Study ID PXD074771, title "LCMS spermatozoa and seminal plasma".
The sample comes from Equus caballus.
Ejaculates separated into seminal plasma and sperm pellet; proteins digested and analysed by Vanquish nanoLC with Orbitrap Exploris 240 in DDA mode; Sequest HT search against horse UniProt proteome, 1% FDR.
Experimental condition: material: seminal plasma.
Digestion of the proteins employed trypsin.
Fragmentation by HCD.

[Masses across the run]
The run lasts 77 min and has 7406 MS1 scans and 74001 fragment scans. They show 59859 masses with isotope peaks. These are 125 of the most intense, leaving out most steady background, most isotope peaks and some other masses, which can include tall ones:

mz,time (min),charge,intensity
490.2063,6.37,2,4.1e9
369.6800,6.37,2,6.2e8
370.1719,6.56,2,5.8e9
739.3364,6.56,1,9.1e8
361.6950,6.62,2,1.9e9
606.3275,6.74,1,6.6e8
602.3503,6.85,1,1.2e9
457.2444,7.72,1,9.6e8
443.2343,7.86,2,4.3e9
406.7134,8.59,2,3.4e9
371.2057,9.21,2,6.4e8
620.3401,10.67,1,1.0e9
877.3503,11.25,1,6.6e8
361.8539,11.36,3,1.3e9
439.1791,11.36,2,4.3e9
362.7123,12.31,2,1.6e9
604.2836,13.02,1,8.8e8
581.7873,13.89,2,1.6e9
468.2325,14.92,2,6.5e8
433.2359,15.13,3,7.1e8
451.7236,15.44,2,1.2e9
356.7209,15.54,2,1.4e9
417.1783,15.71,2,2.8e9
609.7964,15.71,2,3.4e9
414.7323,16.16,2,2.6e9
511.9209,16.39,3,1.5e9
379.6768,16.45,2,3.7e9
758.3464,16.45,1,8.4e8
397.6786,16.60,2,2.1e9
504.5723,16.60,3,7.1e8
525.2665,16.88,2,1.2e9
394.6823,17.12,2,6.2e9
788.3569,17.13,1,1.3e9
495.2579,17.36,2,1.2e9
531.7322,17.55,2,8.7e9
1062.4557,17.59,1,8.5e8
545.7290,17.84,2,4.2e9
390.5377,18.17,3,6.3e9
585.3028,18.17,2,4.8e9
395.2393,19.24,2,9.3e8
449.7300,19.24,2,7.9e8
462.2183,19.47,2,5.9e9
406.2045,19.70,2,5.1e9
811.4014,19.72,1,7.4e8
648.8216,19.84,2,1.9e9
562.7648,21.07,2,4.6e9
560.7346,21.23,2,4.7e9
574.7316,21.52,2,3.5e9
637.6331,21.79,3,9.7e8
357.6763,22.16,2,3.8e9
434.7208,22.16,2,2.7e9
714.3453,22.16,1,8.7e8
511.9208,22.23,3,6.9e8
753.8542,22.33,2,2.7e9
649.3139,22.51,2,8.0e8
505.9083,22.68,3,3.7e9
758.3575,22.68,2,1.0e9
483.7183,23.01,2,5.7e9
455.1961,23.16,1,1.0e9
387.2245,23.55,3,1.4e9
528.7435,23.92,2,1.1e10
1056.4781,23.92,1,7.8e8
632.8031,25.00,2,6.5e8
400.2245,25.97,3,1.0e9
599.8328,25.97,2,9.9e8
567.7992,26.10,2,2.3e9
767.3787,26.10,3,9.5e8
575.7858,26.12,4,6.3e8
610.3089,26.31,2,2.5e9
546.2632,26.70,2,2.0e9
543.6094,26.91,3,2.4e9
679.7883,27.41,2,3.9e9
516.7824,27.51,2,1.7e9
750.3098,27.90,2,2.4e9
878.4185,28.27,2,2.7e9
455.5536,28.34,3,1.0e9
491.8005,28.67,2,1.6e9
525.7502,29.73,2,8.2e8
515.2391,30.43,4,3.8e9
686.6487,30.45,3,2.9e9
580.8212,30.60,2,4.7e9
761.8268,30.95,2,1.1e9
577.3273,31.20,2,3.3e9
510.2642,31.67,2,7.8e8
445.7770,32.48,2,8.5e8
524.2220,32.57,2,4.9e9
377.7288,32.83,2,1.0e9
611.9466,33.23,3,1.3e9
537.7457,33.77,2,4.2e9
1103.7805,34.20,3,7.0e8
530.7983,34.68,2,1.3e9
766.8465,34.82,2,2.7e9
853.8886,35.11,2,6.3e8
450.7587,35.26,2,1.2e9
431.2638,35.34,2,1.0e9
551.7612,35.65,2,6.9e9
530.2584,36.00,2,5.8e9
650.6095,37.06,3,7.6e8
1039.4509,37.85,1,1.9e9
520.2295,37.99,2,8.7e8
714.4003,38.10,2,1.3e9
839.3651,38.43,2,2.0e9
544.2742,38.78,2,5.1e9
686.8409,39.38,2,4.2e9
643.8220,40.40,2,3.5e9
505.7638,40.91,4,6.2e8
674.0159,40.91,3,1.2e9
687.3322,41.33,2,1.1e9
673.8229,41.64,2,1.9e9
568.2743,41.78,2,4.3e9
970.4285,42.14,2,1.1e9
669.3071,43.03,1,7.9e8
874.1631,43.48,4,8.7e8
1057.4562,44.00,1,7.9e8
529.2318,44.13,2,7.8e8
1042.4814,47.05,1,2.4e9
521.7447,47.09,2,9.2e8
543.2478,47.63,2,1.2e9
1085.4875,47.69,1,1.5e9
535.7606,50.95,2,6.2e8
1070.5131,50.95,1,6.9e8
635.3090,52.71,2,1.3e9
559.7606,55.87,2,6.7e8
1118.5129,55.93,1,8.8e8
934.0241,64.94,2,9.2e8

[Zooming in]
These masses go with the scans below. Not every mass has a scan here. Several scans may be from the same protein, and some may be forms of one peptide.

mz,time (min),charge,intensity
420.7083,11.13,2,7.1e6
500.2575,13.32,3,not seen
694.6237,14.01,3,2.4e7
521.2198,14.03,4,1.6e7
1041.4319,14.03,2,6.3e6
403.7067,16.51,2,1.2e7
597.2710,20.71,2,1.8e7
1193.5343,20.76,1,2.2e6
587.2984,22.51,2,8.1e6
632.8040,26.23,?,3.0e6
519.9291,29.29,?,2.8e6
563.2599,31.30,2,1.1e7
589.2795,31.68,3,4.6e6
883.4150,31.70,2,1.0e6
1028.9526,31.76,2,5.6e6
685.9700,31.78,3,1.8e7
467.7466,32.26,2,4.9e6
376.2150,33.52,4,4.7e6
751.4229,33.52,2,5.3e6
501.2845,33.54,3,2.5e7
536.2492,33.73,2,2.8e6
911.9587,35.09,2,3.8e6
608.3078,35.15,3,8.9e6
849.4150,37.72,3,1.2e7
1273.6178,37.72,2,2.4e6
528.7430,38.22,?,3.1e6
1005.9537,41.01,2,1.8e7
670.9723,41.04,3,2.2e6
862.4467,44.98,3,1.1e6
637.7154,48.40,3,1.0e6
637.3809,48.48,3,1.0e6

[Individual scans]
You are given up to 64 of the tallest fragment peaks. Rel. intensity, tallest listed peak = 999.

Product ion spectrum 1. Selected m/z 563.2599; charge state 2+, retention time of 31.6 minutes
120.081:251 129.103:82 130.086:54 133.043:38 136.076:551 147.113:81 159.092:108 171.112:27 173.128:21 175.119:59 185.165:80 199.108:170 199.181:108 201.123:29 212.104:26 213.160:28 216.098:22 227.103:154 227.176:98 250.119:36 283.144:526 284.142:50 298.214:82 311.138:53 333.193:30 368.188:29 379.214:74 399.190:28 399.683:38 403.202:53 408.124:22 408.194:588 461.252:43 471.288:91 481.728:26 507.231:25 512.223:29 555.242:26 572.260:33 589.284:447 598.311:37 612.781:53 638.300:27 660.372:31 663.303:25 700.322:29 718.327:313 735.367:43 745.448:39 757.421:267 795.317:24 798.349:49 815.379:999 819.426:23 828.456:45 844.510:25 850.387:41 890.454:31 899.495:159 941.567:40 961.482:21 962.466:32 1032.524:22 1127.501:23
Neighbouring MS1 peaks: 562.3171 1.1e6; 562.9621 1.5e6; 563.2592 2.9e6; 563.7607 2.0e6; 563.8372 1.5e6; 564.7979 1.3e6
Proposed peptides:
* YFPEWNNR (confidence 0.99)
Peak labels: 175.119 [y1]; 403.202 [y3]; 589.284 [y4]; 718.327 [y5]; 815.379 [y6]; 481.728 [y7(2+)]; 311.138 [b2]; 408.194 [b3]; 572.260 [y4-NH3]; 700.322 [y5-H2O]; 798.349 [y6-NH3]; 399.190 [y6-H2O(2+)]; 399.683 [y6-NH3(2+)]; 283.144 [a2]; 199.108 [int. PE-CO]; 227.103 [int. PE]; 120.081 [immonium F]; 136.076 [immonium Y]; 159.092 [immonium W]
Likely co-fragmented peptide: LLAAPGSVELR (2+), giving 227.176 [b2]; 298.214 [b3]; 660.372 [y6]; 757.421 [y7]; 828.456 [y8]; 899.495 [y9]

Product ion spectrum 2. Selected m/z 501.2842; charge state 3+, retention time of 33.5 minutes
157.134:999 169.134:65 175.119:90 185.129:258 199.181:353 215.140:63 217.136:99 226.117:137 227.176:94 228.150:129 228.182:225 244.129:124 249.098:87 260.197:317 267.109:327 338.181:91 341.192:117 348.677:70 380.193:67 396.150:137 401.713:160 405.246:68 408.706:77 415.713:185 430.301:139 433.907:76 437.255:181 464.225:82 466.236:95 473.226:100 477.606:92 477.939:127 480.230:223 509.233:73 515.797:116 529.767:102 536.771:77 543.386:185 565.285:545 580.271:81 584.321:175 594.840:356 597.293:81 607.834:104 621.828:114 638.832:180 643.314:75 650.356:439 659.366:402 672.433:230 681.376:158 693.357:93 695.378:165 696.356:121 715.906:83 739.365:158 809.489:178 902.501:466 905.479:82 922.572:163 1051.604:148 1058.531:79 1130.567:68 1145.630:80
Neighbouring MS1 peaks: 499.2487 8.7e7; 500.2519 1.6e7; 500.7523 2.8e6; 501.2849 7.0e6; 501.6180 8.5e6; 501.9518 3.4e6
Proposed peptides:
* AIEHELHELGLLK (confidence 0.99)
Peak labels: 260.197 [y2]; 430.301 [y4]; 543.386 [y5]; 672.433 [y6]; 809.489 [y7]; 405.246 [y7(2+)]; 922.572 [y8]; 1051.604 [y9]; 594.840 [y10(2+)]; 659.366 [y11(2+)]; 715.906 [y12(2+)]; 477.606 [y12(3+)]; 185.129 [b2]; 226.117 [b4(2+)]; 580.271 [b5]; 693.357 [b6]; 415.713 [b7(2+)]; 480.230 [b8(2+)]; 536.771 [b9(2+)]; 565.285 [b10(2+)]; 621.828 [b11(2+)]; 650.356 [y11-H2O(2+)]; 338.181 [b6-H2O(2+)]; 157.134 [a2]; 199.181 [int. LL-CO]; 227.176 [int. LL]; 249.098 [int. EH-H2O]; 267.109 [int. EH]; 380.193 [int. IEH]; 396.150 [int. EHE]; 509.233 [int. IEHE]; 477.939 [y12(3+) isotope]

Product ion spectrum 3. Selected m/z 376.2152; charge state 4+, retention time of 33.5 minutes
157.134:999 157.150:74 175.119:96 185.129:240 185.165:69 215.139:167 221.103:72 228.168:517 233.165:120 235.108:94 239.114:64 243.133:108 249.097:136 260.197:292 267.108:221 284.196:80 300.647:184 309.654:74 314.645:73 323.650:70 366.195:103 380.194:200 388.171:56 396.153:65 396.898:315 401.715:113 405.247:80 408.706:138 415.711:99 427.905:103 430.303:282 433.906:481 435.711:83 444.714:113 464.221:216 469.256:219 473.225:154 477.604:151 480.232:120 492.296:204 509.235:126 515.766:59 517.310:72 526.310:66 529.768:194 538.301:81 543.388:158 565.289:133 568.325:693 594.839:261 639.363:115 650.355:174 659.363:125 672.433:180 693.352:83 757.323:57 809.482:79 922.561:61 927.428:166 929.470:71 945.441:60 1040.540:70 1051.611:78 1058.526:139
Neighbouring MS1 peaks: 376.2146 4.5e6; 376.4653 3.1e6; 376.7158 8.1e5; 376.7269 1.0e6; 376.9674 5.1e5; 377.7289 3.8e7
The same neutral mass as scan 2, at another charge and at about the same time. Recurring here: scan 2's y6, y7, y7(2+), y8, y9, y10(2+), y11(2+) and y12(3+).
Proposed peptides:
* AIEHELHELGLLK (confidence 0.99)
Peak labels: 260.197 [y2]; 430.303 [y4]; 543.388 [y5]; 672.433 [y6]; 809.482 [y7]; 405.247 [y7(2+)]; 922.561 [y8]; 1051.611 [y9]; 526.310 [y9(2+)]; 594.839 [y10(2+)]; 396.898 [y10(3+)]; 659.363 [y11(2+)]; 477.604 [y12(3+)]; 185.129 [b2]; 693.352 [b6]; 415.711 [b7(2+)]; 480.232 [b8(2+)]; 565.289 [b10(2+)]; 517.310 [y9-H2O(2+)]; 650.355 [y11-H2O(2+)]; 157.134 [a2]; 284.196 [int. LGL]; 380.194 [int. IEH]; 396.153 [int. EHE]; 509.235 [int. IEHE]

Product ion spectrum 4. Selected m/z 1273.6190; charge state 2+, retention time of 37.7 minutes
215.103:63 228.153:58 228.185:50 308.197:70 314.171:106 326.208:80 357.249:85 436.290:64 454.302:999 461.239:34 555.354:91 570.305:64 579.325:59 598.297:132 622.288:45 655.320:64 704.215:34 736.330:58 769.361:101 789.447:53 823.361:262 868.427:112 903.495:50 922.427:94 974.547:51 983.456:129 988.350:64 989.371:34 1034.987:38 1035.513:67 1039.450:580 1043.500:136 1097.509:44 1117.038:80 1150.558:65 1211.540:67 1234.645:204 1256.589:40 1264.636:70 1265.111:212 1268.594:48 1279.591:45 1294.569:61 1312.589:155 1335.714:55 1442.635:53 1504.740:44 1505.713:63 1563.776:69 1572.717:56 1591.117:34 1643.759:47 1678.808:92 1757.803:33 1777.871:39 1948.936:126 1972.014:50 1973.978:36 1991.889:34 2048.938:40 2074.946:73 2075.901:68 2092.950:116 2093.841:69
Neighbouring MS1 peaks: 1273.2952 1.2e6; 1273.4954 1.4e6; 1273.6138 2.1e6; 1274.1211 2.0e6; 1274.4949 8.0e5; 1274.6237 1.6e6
Proposed peptides:
* DVVFHGNVDNNTPYANSFTPPIK (confidence 0.99)
Peak labels: 357.249 [y3]; 454.302 [y4]; 555.354 [y5]; 789.447 [y7]; 903.495 [y8]; 1234.645 [y11]; 1563.776 [y14]; 1678.808 [y15]; 1777.871 [y16]; 1948.936 [y18]; 1043.500 [y19(2+)]; 1117.038 [y20(2+)]; 215.103 [b2]; 314.171 [b3]; 461.239 [b4]; 598.297 [b5]; 655.320 [b6]; 769.361 [b7]; 868.427 [b8]; 983.456 [b9]; 1097.509 [b10]; 1211.540 [b11]; 1312.589 [b12]; 1572.717 [b14]; 1643.759 [b15]; 1757.803 [b16]; 1991.889 [b18]; 2092.950 [b19]; 436.290 [y4-H2O]; 1034.987 [y19-NH3(2+)]; 1294.569 [b12-H2O]; 2074.946 [b19-H2O]; 2075.901 [b19-NH3]; 570.305 [a5]; 1265.111 [p-NH3(2+)]; 308.197 [int. PPI]

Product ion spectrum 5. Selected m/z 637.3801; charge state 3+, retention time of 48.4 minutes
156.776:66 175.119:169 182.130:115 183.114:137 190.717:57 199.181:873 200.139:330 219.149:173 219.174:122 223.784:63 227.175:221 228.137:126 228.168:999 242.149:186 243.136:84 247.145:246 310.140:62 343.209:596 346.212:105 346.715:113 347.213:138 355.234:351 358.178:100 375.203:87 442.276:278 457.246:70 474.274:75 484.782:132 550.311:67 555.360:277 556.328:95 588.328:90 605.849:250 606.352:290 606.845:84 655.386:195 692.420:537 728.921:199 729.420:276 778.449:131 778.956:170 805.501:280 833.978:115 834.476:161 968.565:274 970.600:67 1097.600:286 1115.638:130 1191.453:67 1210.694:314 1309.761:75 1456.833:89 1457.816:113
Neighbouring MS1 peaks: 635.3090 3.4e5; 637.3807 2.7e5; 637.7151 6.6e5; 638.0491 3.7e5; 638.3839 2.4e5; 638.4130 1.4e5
Proposed peptides:
* IIQVFVLEYLHLVPAR (confidence 0.99)
Peak labels: 175.119 [y1]; 343.209 [y3]; 442.276 [y4]; 555.360 [y5]; 692.420 [y6]; 346.715 [y6(2+)]; 805.501 [y7]; 968.565 [y8]; 484.782 [y8(2+)]; 1097.600 [y9]; 1210.694 [y10]; 605.849 [y10(2+)]; 1309.761 [y11]; 655.386 [y11(2+)]; 1456.833 [y12]; 728.921 [y12(2+)]; 778.449 [y13(2+)]; 227.175 [b2]; 355.234 [b3]; 833.978 [y14-NH3(2+)]; 199.181 [a2]; 219.149 [int. VF-CO]; 242.149 [int. IQ]; 243.136 [int. LE]; 247.145 [int. VF]; 346.212 [int. VFV]; 375.203 [int. QVF]; 474.274 [int. QVFV]; 606.352 [y10(2+) isotope]; 729.420 [y12(2+) isotope]; 778.956 [y13(2+) isotope]; 834.476 [y14-NH3(2+) isotope]

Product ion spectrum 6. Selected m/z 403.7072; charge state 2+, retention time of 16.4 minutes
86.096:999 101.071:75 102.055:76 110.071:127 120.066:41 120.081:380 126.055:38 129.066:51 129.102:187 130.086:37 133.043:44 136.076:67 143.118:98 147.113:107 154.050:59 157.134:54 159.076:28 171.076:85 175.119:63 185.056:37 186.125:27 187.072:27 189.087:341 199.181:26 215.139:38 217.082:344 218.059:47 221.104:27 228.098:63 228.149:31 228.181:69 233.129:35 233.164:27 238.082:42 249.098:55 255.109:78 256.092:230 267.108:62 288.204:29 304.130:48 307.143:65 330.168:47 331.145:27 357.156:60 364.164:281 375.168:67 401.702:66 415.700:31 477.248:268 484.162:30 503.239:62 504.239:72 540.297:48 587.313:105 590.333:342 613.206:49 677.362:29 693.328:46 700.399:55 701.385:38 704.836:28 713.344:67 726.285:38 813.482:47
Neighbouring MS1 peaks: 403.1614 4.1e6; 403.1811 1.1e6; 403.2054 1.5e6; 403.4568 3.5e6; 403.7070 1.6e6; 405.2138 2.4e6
Proposed peptides:
* SELLGC(+57.02)K (confidence 0.98)
Peak labels: 147.113 [y1]; 307.143 [y2]; 364.164 [y3]; 477.248 [y4]; 590.333 [y5]; 217.082 [b2]; 330.168 [b3]; 129.102 [y1-H2O]; 130.086 [y1-NH3]; 189.087 [a2]; 218.059 [int. GC(+57.02)]; 331.145 [int. LGC(+57.02)]; 86.096 [immonium L/I]; 102.055 [immonium E]; 133.043 [immonium C(cam)]

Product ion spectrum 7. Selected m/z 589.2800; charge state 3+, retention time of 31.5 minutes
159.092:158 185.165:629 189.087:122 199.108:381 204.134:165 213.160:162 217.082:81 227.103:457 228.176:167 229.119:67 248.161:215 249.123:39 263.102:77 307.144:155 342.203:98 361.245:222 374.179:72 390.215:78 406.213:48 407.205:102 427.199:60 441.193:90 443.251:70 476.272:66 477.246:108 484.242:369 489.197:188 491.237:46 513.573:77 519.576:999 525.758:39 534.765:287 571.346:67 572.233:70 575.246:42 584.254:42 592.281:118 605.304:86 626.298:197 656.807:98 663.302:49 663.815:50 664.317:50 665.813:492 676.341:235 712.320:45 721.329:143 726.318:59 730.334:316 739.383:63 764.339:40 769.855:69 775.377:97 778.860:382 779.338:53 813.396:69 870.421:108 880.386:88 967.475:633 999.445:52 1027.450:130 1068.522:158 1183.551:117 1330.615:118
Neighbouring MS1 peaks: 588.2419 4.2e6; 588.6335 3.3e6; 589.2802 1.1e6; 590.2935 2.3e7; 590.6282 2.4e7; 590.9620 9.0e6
Proposed peptides:
* SEAYRGDTFIGYVC(+57.02)K (confidence 0.99)
Peak labels: 307.144 [y2]; 406.213 [y3]; 626.298 [y5]; 739.383 [y6]; 775.377 [y13(2+)]; 217.082 [b2]; 779.338 [b7]; 880.386 [b8]; 1027.450 [b9]; 189.087 [a2]

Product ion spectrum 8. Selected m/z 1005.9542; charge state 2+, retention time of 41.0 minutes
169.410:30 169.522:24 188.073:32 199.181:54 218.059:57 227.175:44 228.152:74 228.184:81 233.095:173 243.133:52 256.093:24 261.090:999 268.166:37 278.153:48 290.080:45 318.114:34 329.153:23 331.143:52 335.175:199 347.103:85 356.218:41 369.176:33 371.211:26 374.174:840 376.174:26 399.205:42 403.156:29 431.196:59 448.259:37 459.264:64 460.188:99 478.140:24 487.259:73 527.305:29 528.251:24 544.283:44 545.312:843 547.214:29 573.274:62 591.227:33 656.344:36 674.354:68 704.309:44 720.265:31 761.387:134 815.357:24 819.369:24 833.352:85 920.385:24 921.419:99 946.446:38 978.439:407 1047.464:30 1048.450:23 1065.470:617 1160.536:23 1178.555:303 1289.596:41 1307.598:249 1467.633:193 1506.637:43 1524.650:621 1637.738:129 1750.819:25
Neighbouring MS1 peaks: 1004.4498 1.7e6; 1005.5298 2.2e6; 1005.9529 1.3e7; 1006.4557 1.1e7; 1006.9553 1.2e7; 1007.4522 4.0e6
Proposed peptides:
* MELLGC(+57.02)ELSGC(+57.02)SEPLGMK (confidence 0.99)
Peak labels: 278.153 [y2]; 335.175 [y3]; 448.259 [y4]; 545.312 [y5]; 674.354 [y6]; 761.387 [y7]; 921.419 [y8]; 978.439 [y9]; 1065.470 [y10]; 1178.555 [y11]; 1307.598 [y12]; 1467.633 [y13]; 1524.650 [y14]; 1637.738 [y15]; 819.369 [y15(2+)]; 1750.819 [y16]; 261.090 [b2]; 374.174 [b3]; 487.259 [b4]; 544.283 [b5]; 704.309 [b6]; 833.352 [b7]; 946.446 [b8]; 656.344 [y6-H2O]; 1047.464 [y10-H2O]; 1048.450 [y10-NH3]; 1160.536 [y11-H2O]; 1289.596 [y12-H2O]; 1506.637 [y14-H2O]; 233.095 [a2]; 459.264 [a4]; 199.181 [int. LL-CO]; 218.059 [int. GC(+57.02)]; 227.175 [int. LL]; 243.133 [int. EL]; 268.166 [int. PLG]; 290.080 [int. C(+57.02)E]; 331.143 [int. LGC(+57.02)]; 347.103 [int. GC(+57.02)E]; 356.218 [int. ELL]; 399.205 [int. PLGM]; 460.188 [int. LGC(+57.02)E]

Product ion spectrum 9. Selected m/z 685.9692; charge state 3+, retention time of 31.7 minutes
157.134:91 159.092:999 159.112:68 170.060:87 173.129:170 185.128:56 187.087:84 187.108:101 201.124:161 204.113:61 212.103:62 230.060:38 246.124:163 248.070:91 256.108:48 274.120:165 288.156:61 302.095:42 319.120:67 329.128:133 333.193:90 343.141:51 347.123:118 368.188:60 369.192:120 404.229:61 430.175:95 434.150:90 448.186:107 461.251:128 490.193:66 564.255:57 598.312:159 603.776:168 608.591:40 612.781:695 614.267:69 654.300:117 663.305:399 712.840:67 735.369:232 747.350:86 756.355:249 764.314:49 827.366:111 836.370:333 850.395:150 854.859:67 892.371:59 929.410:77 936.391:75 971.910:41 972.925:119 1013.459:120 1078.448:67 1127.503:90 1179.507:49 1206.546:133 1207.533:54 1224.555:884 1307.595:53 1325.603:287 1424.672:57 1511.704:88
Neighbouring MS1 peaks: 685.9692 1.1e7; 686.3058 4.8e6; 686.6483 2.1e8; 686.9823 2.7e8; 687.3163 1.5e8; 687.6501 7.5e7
Proposed peptides:
* LAYSDDGEHWTVYQDEK (confidence 0.60)
Peak labels: 854.859 [y14(2+)]; 936.391 [y15(2+)]; 971.910 [y16(2+)]; 185.128 [b2]; 187.087 [y3-H2O(2+)]; 157.134 [a2]; 159.092 [immonium W]
Likely co-fragmented peptide: ISWC(+57.02)SVTPNYDHHGAWK (3+), giving 201.124 [b2]; 333.193 [y2]; 404.229 [y3]; 461.251 [y4]; 598.312 [y5]; 735.369 [y6]; 850.395 [y7]; 1013.459 [y8]; 1127.503 [y9]; 1224.555 [y10]; 1325.603 [y11]; 1424.672 [y12]; 1511.704 [y13]

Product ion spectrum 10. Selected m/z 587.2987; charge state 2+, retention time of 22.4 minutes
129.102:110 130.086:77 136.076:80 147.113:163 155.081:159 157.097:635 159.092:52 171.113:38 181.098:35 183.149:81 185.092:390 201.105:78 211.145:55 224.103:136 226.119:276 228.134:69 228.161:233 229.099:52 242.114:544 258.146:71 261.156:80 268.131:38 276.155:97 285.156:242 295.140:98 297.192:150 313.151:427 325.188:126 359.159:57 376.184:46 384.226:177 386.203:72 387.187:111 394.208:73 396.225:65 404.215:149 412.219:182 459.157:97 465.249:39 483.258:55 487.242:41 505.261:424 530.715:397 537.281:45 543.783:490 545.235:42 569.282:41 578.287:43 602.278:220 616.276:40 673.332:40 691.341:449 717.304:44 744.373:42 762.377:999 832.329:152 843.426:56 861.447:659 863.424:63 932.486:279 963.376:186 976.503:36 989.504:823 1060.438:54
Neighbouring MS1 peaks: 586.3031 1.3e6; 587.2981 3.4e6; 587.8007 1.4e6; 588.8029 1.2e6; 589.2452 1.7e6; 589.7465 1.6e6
Proposed peptides:
* SPGAVAWTQEK (confidence 0.99)
Peak labels: 147.113 [y1]; 276.155 [y2]; 404.215 [y3]; 505.261 [y4]; 691.341 [y5]; 762.377 [y6]; 861.447 [y7]; 932.486 [y8]; 989.504 [y9]; 543.783 [y10(2+)]; 185.092 [b2]; 242.114 [b3]; 313.151 [b4]; 412.219 [b5]; 483.258 [b6]; 129.102 [y1-H2O]; 130.086 [y1-NH3]; 258.146 [y2-H2O]; 386.203 [y3-H2O]; 387.187 [y3-NH3]; 673.332 [y5-H2O]; 744.373 [y6-H2O]; 224.103 [b3-H2O]; 295.140 [b4-H2O]; 394.208 [b5-H2O]; 465.249 [b6-H2O]; 157.097 [a2]; 285.156 [a4]; 384.226 [a5]; 578.287 [p-H2O(2+)]; 155.081 [int. PG]; 171.113 [int. AV]; 226.119 [int. PGA]; 228.134 [int. GAV]; 325.188 [int. PGAV]; 359.159 [int. TQE]; 396.225 [int. PGAVA]; 545.235 [int. WTQE]; 159.092 [immonium W]

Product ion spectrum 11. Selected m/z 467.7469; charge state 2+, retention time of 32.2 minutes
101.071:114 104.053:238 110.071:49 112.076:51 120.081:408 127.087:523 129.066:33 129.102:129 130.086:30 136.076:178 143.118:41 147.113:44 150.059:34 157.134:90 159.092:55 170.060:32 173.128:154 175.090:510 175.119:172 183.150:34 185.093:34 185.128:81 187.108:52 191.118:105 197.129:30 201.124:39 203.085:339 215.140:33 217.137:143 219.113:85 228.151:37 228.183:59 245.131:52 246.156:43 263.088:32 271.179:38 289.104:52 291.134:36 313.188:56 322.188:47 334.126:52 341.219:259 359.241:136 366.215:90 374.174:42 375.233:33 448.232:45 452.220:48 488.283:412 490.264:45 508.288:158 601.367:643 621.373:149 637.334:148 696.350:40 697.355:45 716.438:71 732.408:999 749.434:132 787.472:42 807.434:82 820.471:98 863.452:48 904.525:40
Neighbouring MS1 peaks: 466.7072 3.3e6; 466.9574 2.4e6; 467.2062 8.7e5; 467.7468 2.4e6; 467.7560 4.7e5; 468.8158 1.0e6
Proposed peptides:
* AMMLELAR (confidence 0.99)
Peak labels: 175.119 [y1]; 246.156 [y2]; 359.241 [y3]; 488.283 [y4]; 601.367 [y5]; 732.408 [y6]; 863.452 [y7]; 203.085 [b2]; 334.126 [b3]; 175.090 [a2]; 157.134 [int. LA-CO]; 185.128 [int. LA]; 217.137 [int. ML-CO]; 245.131 [int. ML]; 263.088 [int. MM]; 374.174 [int. MLE]; 104.053 [immonium M]

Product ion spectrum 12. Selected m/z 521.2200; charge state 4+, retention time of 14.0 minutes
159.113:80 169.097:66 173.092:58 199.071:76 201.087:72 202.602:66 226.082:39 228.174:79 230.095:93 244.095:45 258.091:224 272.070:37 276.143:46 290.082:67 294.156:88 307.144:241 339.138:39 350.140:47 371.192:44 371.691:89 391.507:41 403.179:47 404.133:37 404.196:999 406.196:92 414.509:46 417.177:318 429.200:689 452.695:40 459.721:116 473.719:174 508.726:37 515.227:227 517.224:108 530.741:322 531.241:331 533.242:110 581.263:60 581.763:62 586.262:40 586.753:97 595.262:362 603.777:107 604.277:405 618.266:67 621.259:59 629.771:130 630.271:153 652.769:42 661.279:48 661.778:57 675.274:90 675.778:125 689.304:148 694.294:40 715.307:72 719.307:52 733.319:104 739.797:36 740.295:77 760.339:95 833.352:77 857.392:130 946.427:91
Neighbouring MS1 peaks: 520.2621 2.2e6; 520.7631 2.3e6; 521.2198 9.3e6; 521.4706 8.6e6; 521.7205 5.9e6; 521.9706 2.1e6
Proposed peptides:
* GVHC(+57.02)QHNINEC(+57.02)EAEPC(+57.02)K (confidence 0.99)
Peak labels: 307.144 [y2]; 404.196 [y3]; 202.602 [y3(2+)]; 533.242 [y4]; 604.277 [y5]; 733.319 [y6]; 294.156 [b3]; 719.307 [b6]; 833.352 [b7]; 417.177 [b7(2+)]; 946.427 [b8]; 473.719 [b8(2+)]; 530.741 [b9(2+)]; 595.262 [b10(2+)]; 675.274 [b11(2+)]; 739.797 [b12(2+)]; 515.227 [y4-H2O]; 586.262 [y5-H2O]; 715.307 [y6-H2O]; 276.143 [b3-H2O]; 586.753 [b10-NH3(2+)]; 173.092 [int. EA-CO]; 201.087 [int. EA]; 226.082 [int. NE-H2O]; 230.095 [int. PC(+57.02)-CO]; 244.095 [int. NE]; 258.091 [int. PC(+57.02)]; 272.070 [int. EC(+57.02)-H2O]; 290.082 [int. EC(+57.02)]; 531.241 [b9(2+) isotope]; 675.778 [b11(2+) isotope]

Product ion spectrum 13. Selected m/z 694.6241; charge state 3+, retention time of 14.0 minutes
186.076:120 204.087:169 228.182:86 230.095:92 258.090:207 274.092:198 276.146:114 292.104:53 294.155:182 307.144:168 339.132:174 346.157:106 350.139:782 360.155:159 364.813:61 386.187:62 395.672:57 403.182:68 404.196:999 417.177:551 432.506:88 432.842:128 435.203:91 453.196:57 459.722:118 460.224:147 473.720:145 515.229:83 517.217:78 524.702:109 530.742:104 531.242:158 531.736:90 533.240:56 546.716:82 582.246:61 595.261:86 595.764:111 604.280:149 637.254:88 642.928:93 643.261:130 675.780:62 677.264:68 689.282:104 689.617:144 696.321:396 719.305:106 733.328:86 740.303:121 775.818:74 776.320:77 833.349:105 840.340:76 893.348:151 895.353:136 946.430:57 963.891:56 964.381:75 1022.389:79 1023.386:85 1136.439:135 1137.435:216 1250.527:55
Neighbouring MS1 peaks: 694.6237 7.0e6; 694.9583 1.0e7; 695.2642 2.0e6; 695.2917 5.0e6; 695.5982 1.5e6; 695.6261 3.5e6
Same neutral mass as scan 12, at another charge and at about the same time. Shared peaks include scan 12's b8(2+), b9(2+), b10(2+), y2, y3, y4, y5 and y6.
Proposed peptides:
* GVHC(+57.02)QHNINEC(+57.02)EAEPC(+57.02)K (confidence 0.99)
Peak labels: 307.144 [y2]; 404.196 [y3]; 533.240 [y4]; 604.280 [y5]; 733.328 [y6]; 893.348 [y7]; 1022.389 [y8]; 1136.439 [y9]; 294.155 [b3]; 582.246 [b5]; 719.305 [b6]; 360.155 [b6(2+)]; 833.349 [b7]; 417.177 [b7(2+)]; 946.430 [b8]; 473.720 [b8(2+)]; 530.742 [b9(2+)]; 595.261 [b10(2+)]; 386.187 [y3-H2O]; 515.229 [y4-H2O]; 276.146 [b3-H2O]; 595.764 [b10(2+) isotope]; 1023.386 [y8 isotope]

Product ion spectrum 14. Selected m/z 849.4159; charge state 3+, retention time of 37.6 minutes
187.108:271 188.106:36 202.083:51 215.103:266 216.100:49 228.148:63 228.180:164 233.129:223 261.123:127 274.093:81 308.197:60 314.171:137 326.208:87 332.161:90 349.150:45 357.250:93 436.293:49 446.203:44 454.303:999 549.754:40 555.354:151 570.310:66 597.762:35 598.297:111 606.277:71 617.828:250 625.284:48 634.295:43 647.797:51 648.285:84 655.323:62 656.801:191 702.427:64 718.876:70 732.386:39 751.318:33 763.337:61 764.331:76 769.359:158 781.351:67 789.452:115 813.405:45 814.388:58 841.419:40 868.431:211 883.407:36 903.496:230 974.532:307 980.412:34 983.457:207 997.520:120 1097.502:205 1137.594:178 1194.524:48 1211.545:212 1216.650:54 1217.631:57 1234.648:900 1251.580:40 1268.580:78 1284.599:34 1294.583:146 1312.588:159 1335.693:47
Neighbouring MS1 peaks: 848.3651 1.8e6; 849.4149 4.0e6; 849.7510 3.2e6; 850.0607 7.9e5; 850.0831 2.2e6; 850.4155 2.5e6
The same neutral mass as scan 4, in a different charge state and at about the same time. Recurring here: scan 4's b11, b12, y3, y4, y5, y7, y8 and y11.
Proposed peptides:
* DVVFHGNVDNNTPYANSFTPPIK (confidence 0.99)
Peak labels: 357.250 [y3]; 454.303 [y4]; 555.354 [y5]; 702.427 [y6]; 789.452 [y7]; 903.496 [y8]; 974.532 [y9]; 1137.594 [y10]; 1234.648 [y11]; 617.828 [y11(2+)]; 1335.693 [y12]; 215.103 [b2]; 314.171 [b3]; 598.297 [b5]; 655.323 [b6]; 769.359 [b7]; 868.431 [b8]; 983.457 [b9]; 1097.502 [b10]; 1211.545 [b11]; 606.277 [b11(2+)]; 1312.588 [b12]; 656.801 [b12(2+)]; 436.293 [y4-H2O]; 1217.631 [y11-NH3]; 1194.524 [b11-NH3]; 597.762 [b11-NH3(2+)]; 1294.583 [b12-H2O]; 647.797 [b12-H2O(2+)]; 648.285 [b12-NH3(2+)]; 187.108 [a2]; 1284.599 [a12]; 202.083 [int. NS]; 216.100 [int. NT]; 233.129 [int. PY-CO]; 261.123 [int. PY]; 308.197 [int. PPI]; 332.161 [int. PYA]; 349.150 [int. YAN]; 446.203 [int. PYAN]

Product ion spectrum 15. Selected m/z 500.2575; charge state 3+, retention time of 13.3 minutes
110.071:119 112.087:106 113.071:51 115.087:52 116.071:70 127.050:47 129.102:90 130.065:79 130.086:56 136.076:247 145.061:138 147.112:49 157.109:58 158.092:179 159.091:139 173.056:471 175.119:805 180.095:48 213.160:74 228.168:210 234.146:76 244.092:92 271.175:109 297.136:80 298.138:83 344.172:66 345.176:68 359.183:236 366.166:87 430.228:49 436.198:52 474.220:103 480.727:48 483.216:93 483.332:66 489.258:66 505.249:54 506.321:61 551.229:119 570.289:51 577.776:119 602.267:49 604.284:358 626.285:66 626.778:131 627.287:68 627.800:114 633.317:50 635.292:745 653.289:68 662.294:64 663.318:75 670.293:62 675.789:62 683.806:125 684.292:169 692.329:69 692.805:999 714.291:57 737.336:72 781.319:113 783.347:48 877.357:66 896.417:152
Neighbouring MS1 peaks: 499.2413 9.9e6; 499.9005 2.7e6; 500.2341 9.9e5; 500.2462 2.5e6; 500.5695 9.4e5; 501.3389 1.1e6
Proposed peptides: no confident match

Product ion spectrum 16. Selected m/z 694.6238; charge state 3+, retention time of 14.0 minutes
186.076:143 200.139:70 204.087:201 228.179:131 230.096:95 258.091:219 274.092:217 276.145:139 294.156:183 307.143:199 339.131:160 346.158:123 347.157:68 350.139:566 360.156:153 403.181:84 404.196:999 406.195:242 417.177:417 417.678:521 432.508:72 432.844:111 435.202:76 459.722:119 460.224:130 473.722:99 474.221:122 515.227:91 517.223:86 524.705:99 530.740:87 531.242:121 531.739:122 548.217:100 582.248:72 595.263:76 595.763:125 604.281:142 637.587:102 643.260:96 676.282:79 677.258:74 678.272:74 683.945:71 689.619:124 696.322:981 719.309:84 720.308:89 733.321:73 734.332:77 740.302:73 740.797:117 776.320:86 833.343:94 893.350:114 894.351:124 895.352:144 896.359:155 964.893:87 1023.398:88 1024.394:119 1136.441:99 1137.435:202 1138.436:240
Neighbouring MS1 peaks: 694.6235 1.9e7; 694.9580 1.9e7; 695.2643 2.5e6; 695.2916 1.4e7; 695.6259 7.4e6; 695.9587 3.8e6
Same precursor as scan 13 and at about the same time. Recurring here: that scan's b9(2+), b10(2+), y2, y3, y5, y6, y7 and y9.
Proposed peptides:
* GVHC(+57.02)QHNINEC(+57.02)EAEPC(+57.02)K (confidence 0.99)
Peak labels: 307.143 [y2]; 404.196 [y3]; 604.281 [y5]; 733.321 [y6]; 893.350 [y7]; 1136.441 [y9]; 294.156 [b3]; 582.248 [b5]; 719.309 [b6]; 360.156 [b6(2+)]; 833.343 [b7]; 417.177 [b7(2+)]; 473.722 [b8(2+)]; 530.740 [b9(2+)]; 595.263 [b10(2+)]; 515.227 [y4-H2O]; 276.145 [b3-H2O]; 894.351 [y7 isotope]

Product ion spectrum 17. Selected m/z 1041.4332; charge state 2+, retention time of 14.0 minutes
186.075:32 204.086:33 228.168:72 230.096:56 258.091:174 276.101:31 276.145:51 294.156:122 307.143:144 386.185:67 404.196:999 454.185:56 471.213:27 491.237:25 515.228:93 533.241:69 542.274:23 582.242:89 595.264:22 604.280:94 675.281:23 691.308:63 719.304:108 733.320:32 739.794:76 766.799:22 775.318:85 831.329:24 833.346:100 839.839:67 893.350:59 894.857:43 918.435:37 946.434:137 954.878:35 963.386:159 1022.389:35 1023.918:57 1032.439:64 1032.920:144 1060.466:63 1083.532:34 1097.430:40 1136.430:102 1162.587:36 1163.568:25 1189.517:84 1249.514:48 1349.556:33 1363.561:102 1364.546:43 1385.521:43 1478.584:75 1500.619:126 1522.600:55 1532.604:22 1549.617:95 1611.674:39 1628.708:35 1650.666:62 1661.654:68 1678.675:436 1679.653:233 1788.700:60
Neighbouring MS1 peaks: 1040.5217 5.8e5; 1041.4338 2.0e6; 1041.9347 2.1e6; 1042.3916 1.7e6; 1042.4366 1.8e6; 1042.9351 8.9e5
The same neutral mass as scan 12, at another charge and at about the same time. Recurring here: that scan's b10(2+), b11(2+), b12(2+), y2, y3, y4, y5 and y6.
Proposed peptides:
* GVHC(+57.02)QHNINEC(+57.02)EAEPC(+57.02)K (confidence 0.99)
Peak labels: 307.143 [y2]; 404.196 [y3]; 533.241 [y4]; 604.280 [y5]; 733.320 [y6]; 893.350 [y7]; 1022.389 [y8]; 1136.430 [y9]; 1249.514 [y10]; 1363.561 [y11]; 1500.619 [y12]; 1628.708 [y13]; 1788.700 [y14]; 894.857 [y14(2+)]; 963.386 [y15(2+)]; 294.156 [b3]; 454.185 [b4]; 582.242 [b5]; 719.304 [b6]; 833.346 [b7]; 946.434 [b8]; 1060.466 [b9]; 1189.517 [b10]; 595.264 [b10(2+)]; 1349.556 [b11]; 675.281 [b11(2+)]; 1478.584 [b12]; 739.794 [b12(2+)]; 1549.617 [b13]; 775.318 [b13(2+)]; 1678.675 [b14]; 839.839 [b14(2+)]; 386.185 [y3-H2O]; 515.228 [y4-H2O]; 1611.674 [y13-NH3]; 954.878 [y15-NH3(2+)]; 276.145 [b3-H2O]; 1532.604 [b13-NH3]; 766.799 [b13-NH3(2+)]; 1661.654 [b14-NH3]; 831.329 [b14-NH3(2+)]; 691.308 [a6]; 918.435 [a8]; 1650.666 [a14]; 1032.439 [p-H2O(2+)]; 1032.920 [p-NH3(2+)]; 230.096 [int. PC(+57.02)-CO]; 258.091 [int. PC(+57.02)]

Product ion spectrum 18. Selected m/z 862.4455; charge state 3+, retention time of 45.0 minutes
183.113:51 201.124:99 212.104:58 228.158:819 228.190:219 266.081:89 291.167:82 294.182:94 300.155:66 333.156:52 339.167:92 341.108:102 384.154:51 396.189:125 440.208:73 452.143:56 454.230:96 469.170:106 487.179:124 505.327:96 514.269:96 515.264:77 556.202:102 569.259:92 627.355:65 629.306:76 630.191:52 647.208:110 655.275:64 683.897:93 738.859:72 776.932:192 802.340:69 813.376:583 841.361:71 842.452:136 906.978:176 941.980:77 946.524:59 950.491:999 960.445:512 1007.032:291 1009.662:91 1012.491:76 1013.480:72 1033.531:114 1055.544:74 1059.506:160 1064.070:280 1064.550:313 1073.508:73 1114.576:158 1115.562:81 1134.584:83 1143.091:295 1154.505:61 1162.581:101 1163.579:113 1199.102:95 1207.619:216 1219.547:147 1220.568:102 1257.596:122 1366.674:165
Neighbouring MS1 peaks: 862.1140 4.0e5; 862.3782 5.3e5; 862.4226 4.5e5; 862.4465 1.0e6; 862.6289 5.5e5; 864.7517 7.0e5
Proposed peptides:
* VAEGTNISEMWQNDLRPLLIER as its M+1 isotope (confidence 0.99)
Peak labels: 1009.662 [y8]; 505.327 [y8(2+)]; 683.897 [y11(2+)]; 776.932 [y12(2+)]; 842.452 [y13(2+)]; 906.978 [y14(2+)]; 950.491 [y15(2+)]; 1007.032 [y16(2+)]; 1064.070 [y17(2+)]; 1114.576 [y18(2+)]; 1143.091 [y19(2+)]; 1207.619 [y20(2+)]; 300.155 [b3]; 941.980 [y15-NH3(2+)]; 1055.544 [y17-NH3(2+)]; 1134.584 [y19-NH3(2+)]; 1199.102 [y20-NH3(2+)]; 339.167 [b4-H2O]; 440.208 [b5-H2O]

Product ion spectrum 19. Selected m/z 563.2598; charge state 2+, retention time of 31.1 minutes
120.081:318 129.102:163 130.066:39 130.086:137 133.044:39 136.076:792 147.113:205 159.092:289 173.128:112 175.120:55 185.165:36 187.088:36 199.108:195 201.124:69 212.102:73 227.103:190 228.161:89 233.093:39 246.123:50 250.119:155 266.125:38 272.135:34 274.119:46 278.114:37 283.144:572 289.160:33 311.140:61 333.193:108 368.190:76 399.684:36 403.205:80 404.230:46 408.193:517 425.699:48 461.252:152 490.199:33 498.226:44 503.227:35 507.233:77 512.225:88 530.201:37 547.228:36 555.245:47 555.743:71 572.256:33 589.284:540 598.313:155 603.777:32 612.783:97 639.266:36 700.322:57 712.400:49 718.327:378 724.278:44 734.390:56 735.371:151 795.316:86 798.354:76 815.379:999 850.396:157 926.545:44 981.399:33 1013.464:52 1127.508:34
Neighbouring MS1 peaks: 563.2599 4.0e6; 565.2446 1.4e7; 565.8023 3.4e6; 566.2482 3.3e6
The same precursor as scan 1. Shared peaks include scan 1's b2, b3, y1, y3, y4, y5 and y6.
Proposed peptides:
* YFPEWNNR (confidence 0.99)
Peak labels: 175.120 [y1]; 289.160 [y2]; 403.205 [y3]; 589.284 [y4]; 718.327 [y5]; 815.379 [y6]; 311.140 [b2]; 408.193 [b3]; 272.135 [y2-NH3]; 572.256 [y4-NH3]; 700.322 [y5-H2O]; 798.354 [y6-NH3]; 399.684 [y6-NH3(2+)]; 283.144 [a2]; 199.108 [int. PE-CO]; 227.103 [int. PE]; 120.081 [immonium F]; 136.076 [immonium Y]; 159.092 [immonium W]

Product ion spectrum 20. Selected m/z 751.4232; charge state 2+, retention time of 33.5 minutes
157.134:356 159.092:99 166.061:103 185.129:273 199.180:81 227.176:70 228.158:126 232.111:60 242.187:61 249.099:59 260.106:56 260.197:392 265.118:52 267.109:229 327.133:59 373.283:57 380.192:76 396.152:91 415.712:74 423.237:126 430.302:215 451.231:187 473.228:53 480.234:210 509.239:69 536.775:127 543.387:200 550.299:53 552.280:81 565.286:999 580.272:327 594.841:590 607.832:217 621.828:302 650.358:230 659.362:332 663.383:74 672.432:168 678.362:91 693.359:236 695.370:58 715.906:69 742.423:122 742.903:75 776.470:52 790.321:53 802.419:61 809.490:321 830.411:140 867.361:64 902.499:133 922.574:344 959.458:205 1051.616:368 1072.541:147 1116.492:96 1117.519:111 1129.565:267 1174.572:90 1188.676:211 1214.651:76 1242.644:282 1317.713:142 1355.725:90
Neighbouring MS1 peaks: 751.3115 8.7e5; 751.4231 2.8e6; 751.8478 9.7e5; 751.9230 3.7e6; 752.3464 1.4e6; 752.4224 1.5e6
Same neutral mass as scan 3, in a different charge state and at about the same time. Recurring here: that scan's y4, y5, y6, y7, y8, y9, y10(2+) and y11(2+).
Proposed peptides:
* AIEHELHELGLLK (confidence 0.99)
Peak labels: 260.197 [y2]; 373.283 [y3]; 430.302 [y4]; 543.387 [y5]; 672.432 [y6]; 809.490 [y7]; 922.574 [y8]; 1051.616 [y9]; 1188.676 [y10]; 594.841 [y10(2+)]; 1317.713 [y11]; 659.362 [y11(2+)]; 715.906 [y12(2+)]; 185.129 [b2]; 451.231 [b4]; 580.272 [b5]; 693.359 [b6]; 830.411 [b7]; 415.712 [b7(2+)]; 959.458 [b8]; 480.234 [b8(2+)]; 1072.541 [b9]; 536.775 [b9(2+)]; 1129.565 [b10]; 565.286 [b10(2+)]; 1242.644 [b11]; 621.828 [b11(2+)]; 1355.725 [b12]; 242.187 [y2-H2O]; 650.358 [y11-H2O(2+)]; 157.134 [a2]; 423.237 [a4]; 552.280 [a5]; 802.419 [a7]; 1214.651 [a11]; 742.423 [p-H2O(2+)]; 742.903 [p-NH3(2+)]; 199.180 [int. LL-CO]; 227.176 [int. LL]; 249.099 [int. EH-H2O]; 267.109 [int. EH]; 380.192 [int. IEH]; 396.152 [int. EHE]; 509.239 [int. IEHE]

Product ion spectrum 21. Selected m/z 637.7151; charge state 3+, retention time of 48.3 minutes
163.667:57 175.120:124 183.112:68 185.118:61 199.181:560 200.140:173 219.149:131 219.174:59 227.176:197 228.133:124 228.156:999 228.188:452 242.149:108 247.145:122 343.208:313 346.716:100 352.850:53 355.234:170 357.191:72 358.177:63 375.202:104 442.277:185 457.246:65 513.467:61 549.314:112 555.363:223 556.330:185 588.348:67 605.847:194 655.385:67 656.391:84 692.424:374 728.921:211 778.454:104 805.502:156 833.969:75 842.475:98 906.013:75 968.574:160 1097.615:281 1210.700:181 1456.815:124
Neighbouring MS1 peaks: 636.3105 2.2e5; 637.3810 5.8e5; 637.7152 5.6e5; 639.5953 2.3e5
Proposed peptides:
* IIQVFVLEYLHLVPAR as its M+1 isotope (confidence 0.99)
Peak labels: 175.120 [y1]; 343.208 [y3]; 442.277 [y4]; 555.363 [y5]; 692.424 [y6]; 346.716 [y6(2+)]; 805.502 [y7]; 968.574 [y8]; 1097.615 [y9]; 549.314 [y9(2+)]; 1210.700 [y10]; 605.847 [y10(2+)]; 655.385 [y11(2+)]; 1456.815 [y12]; 728.921 [y12(2+)]; 778.454 [y13(2+)]; 842.475 [y14(2+)]; 227.176 [b2]; 355.234 [b3]; 833.969 [y14-NH3(2+)]; 199.181 [a2]; 200.140 [int. QV-CO]; 219.149 [int. VF-CO]; 228.133 [int. QV]; 242.149 [int. IQ]; 247.145 [int. VF]; 375.202 [int. QVF]

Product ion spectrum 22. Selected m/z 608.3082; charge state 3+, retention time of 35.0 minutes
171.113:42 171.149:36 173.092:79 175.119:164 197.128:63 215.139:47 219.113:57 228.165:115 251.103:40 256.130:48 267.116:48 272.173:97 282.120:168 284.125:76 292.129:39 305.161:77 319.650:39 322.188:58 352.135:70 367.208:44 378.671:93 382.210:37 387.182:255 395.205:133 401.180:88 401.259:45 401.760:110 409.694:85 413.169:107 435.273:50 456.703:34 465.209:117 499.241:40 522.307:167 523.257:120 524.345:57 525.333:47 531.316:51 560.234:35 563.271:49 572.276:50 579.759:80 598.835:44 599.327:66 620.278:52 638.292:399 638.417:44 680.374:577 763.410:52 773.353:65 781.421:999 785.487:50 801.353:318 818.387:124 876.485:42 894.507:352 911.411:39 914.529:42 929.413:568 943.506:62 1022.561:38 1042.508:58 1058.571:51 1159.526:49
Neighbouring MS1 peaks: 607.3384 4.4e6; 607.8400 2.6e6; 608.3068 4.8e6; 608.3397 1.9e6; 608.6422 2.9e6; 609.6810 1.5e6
Proposed peptides:
* SGHIQDYQITASSIFR (confidence 0.99)
Peak labels: 175.119 [y1]; 322.188 [y2]; 435.273 [y3]; 522.307 [y4]; 680.374 [y6]; 781.421 [y7]; 894.507 [y8]; 1022.561 [y9]; 282.120 [b3]; 395.205 [b4]; 638.292 [b6]; 319.650 [b6(2+)]; 801.353 [b7]; 401.180 [b7(2+)]; 929.413 [b8]; 465.209 [b8(2+)]; 572.276 [b10(2+)]; 305.161 [y2-NH3]; 763.410 [y7-H2O]; 382.210 [y7-H2O(2+)]; 620.278 [b6-H2O]; 563.271 [b10-H2O(2+)]; 367.208 [a4]; 173.092 [int. TA]; 197.128 [int. IT-H2O]; 215.139 [int. IT]; 292.129 [int. YQ]

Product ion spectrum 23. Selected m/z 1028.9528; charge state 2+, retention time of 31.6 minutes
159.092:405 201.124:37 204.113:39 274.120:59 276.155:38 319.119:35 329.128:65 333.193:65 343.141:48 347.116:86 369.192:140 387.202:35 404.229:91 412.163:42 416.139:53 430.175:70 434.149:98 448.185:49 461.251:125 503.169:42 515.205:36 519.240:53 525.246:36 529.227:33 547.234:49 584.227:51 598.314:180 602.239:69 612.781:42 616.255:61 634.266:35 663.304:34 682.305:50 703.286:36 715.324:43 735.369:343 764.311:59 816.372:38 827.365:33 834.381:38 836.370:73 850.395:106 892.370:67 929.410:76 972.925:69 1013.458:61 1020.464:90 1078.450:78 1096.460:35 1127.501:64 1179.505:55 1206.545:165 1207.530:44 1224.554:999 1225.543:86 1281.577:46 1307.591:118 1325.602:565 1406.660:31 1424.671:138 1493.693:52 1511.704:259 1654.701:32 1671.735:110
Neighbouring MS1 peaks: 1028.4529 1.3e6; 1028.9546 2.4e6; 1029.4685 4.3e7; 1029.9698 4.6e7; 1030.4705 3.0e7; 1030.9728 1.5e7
Proposed peptides:
* LAYSDDGEHWTVYQDEK as its M+1 isotope (confidence 0.45)
Peak labels: 276.155 [y2]; 519.240 [y4]; 682.305 [y5]; 159.092 [immonium W]

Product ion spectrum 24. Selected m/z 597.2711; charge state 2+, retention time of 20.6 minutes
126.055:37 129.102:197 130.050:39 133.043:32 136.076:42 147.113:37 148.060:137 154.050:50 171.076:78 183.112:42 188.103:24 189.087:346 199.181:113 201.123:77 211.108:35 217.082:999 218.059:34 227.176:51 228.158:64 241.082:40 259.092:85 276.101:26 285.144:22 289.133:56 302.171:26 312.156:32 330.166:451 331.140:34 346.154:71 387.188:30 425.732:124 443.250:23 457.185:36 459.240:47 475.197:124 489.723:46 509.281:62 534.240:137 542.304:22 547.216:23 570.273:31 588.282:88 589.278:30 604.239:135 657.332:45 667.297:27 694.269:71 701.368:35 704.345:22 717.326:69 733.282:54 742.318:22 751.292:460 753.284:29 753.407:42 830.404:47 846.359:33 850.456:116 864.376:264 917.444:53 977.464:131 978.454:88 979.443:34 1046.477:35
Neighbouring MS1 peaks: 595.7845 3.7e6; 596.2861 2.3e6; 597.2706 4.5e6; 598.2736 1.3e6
Against scan 6, this peptide measures about 387.13 Da heavier. The peaks in common include that scan's b2 and b3. Shifted by that mass: scan 6's y1 to 534.240 (y4 here), y2 to 694.269 (y5 here), y3 to 751.292 (y6 here), y4 to 864.376 (y7 here), y5 to 977.464 (y8 here).
Proposed peptides:
* SELLGC(+57.02)KEEE (confidence 0.99)
Peak labels: 148.060 [y1]; 534.240 [y4]; 694.269 [y5]; 751.292 [y6]; 864.376 [y7]; 977.464 [y8]; 217.082 [b2]; 330.166 [b3]; 443.250 [b4]; 917.444 [b8]; 1046.477 [b9]; 130.050 [y1-H2O]; 259.092 [y2-H2O]; 733.282 [y6-H2O]; 846.359 [y7-H2O]; 312.156 [b3-H2O]; 189.087 [a2]; 302.171 [a3]; 199.181 [int. LL-CO]; 218.059 [int. GC(+57.02)]; 227.176 [int. LL]; 289.133 [int. C(+57.02)K]; 331.140 [int. LGC(+57.02)]; 346.154 [int. GC(+57.02)K]; 387.188 [int. KEE]; 459.240 [int. LGC(+57.02)K]; 475.197 [int. GC(+57.02)KE]; 547.216 [int. C(+57.02)KEE]; 133.043 [immonium C(cam)]

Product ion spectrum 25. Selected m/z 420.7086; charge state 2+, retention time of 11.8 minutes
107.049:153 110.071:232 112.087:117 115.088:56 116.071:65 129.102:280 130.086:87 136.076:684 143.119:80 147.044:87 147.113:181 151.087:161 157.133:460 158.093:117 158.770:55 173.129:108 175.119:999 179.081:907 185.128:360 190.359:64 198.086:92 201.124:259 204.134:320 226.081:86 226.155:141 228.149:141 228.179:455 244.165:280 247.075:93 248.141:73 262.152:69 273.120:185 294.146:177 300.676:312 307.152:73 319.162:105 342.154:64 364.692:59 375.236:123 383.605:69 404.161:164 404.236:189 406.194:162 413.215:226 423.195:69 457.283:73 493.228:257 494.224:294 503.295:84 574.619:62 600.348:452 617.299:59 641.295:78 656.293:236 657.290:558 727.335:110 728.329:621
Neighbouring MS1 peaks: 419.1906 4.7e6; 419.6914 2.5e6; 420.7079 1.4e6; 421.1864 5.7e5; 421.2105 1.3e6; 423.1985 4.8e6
Proposed peptides:
* IAYSSDGK (confidence 0.99)
Peak labels: 147.113 [y1]; 204.134 [y2]; 319.162 [y3]; 406.194 [y4]; 493.228 [y5]; 656.293 [y6]; 727.335 [y7]; 185.128 [b2]; 129.102 [y1-H2O]; 130.086 [y1-NH3]; 157.133 [a2]; 136.076 [immonium Y]

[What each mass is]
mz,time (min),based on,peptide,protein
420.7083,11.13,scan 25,IAYSSDGK,EDIL3
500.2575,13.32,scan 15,unknown,-
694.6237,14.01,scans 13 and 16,GVHC(+57.02)QHNINEC(+57.02)EAEPC(+57.02)K,EDIL3
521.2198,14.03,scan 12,GVHC(+57.02)QHNINEC(+57.02)EAEPC(+57.02)K,EDIL3
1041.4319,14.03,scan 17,GVHC(+57.02)QHNINEC(+57.02)EAEPC(+57.02)K,EDIL3
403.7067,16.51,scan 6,SELLGC(+57.02)K,EDIL3
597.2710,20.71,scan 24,SELLGC(+57.02)KEEE,EDIL3
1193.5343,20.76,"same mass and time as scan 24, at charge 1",SELLGC(+57.02)KEEE,EDIL3
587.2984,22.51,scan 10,SPGAVAWTQEK,QPCT
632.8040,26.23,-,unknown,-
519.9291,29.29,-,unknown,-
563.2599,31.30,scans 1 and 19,YFPEWNNR,QPCT
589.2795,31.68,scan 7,SEAYRGDTFIGYVC(+57.02)K,EDIL3
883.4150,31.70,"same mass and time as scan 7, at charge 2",SEAYRGDTFIGYVC(+57.02)K,EDIL3
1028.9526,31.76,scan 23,LAYSDDGEHWTVYQDEK as its M+1 isotope (only a guess),"EDIL3, if the peptide is right"
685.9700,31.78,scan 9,LAYSDDGEHWTVYQDEK (uncertain),"EDIL3, if the peptide is right"
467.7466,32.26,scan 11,AMMLELAR,QPCT
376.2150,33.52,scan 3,AIEHELHELGLLK,QPCT
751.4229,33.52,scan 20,AIEHELHELGLLK,QPCT
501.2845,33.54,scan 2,AIEHELHELGLLK,QPCT
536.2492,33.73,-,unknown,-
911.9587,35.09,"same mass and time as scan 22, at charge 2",SGHIQDYQITASSIFR,EDIL3
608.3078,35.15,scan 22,SGHIQDYQITASSIFR,EDIL3
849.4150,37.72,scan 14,DVVFHGNVDNNTPYANSFTPPIK,EDIL3
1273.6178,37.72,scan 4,DVVFHGNVDNNTPYANSFTPPIK,EDIL3
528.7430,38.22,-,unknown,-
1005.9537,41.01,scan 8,MELLGC(+57.02)ELSGC(+57.02)SEPLGMK,EDIL3
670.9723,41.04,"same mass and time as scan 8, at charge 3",MELLGC(+57.02)ELSGC(+57.02)SEPLGMK,EDIL3
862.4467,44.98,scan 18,VAEGTNISEMWQNDLRPLLIER as its M+1 isotope,QPCT
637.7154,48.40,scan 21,IIQVFVLEYLHLVPAR as its M+1 isotope,QPCT
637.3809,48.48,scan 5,IIQVFVLEYLHLVPAR,QPCT

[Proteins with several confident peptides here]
- Scans 1, 2, 3, 5, 10, 11, 18, 19, 20 and 21: 6 peptides of Glutaminyl-peptide cyclotransferase (QPCT, F6W773). These scans cover residues 30-40, 56-77, 145-152, 165-172, 273-285 and 350-365 of its 369 residues.
- Scans 4, 6, 7, 8, 12, 13, 14, 16, 17, 22, 24 and 25: 8 peptides of EGF-like repeat and discoidin I-like domain-containing protein 3 (EDIL3, F6VKK6). These scans cover residues 93-107, 114-130, 249-256, 269-291, 310-343 and 472-481 of its 481 residues. Scans 9 and 23 may belong here too.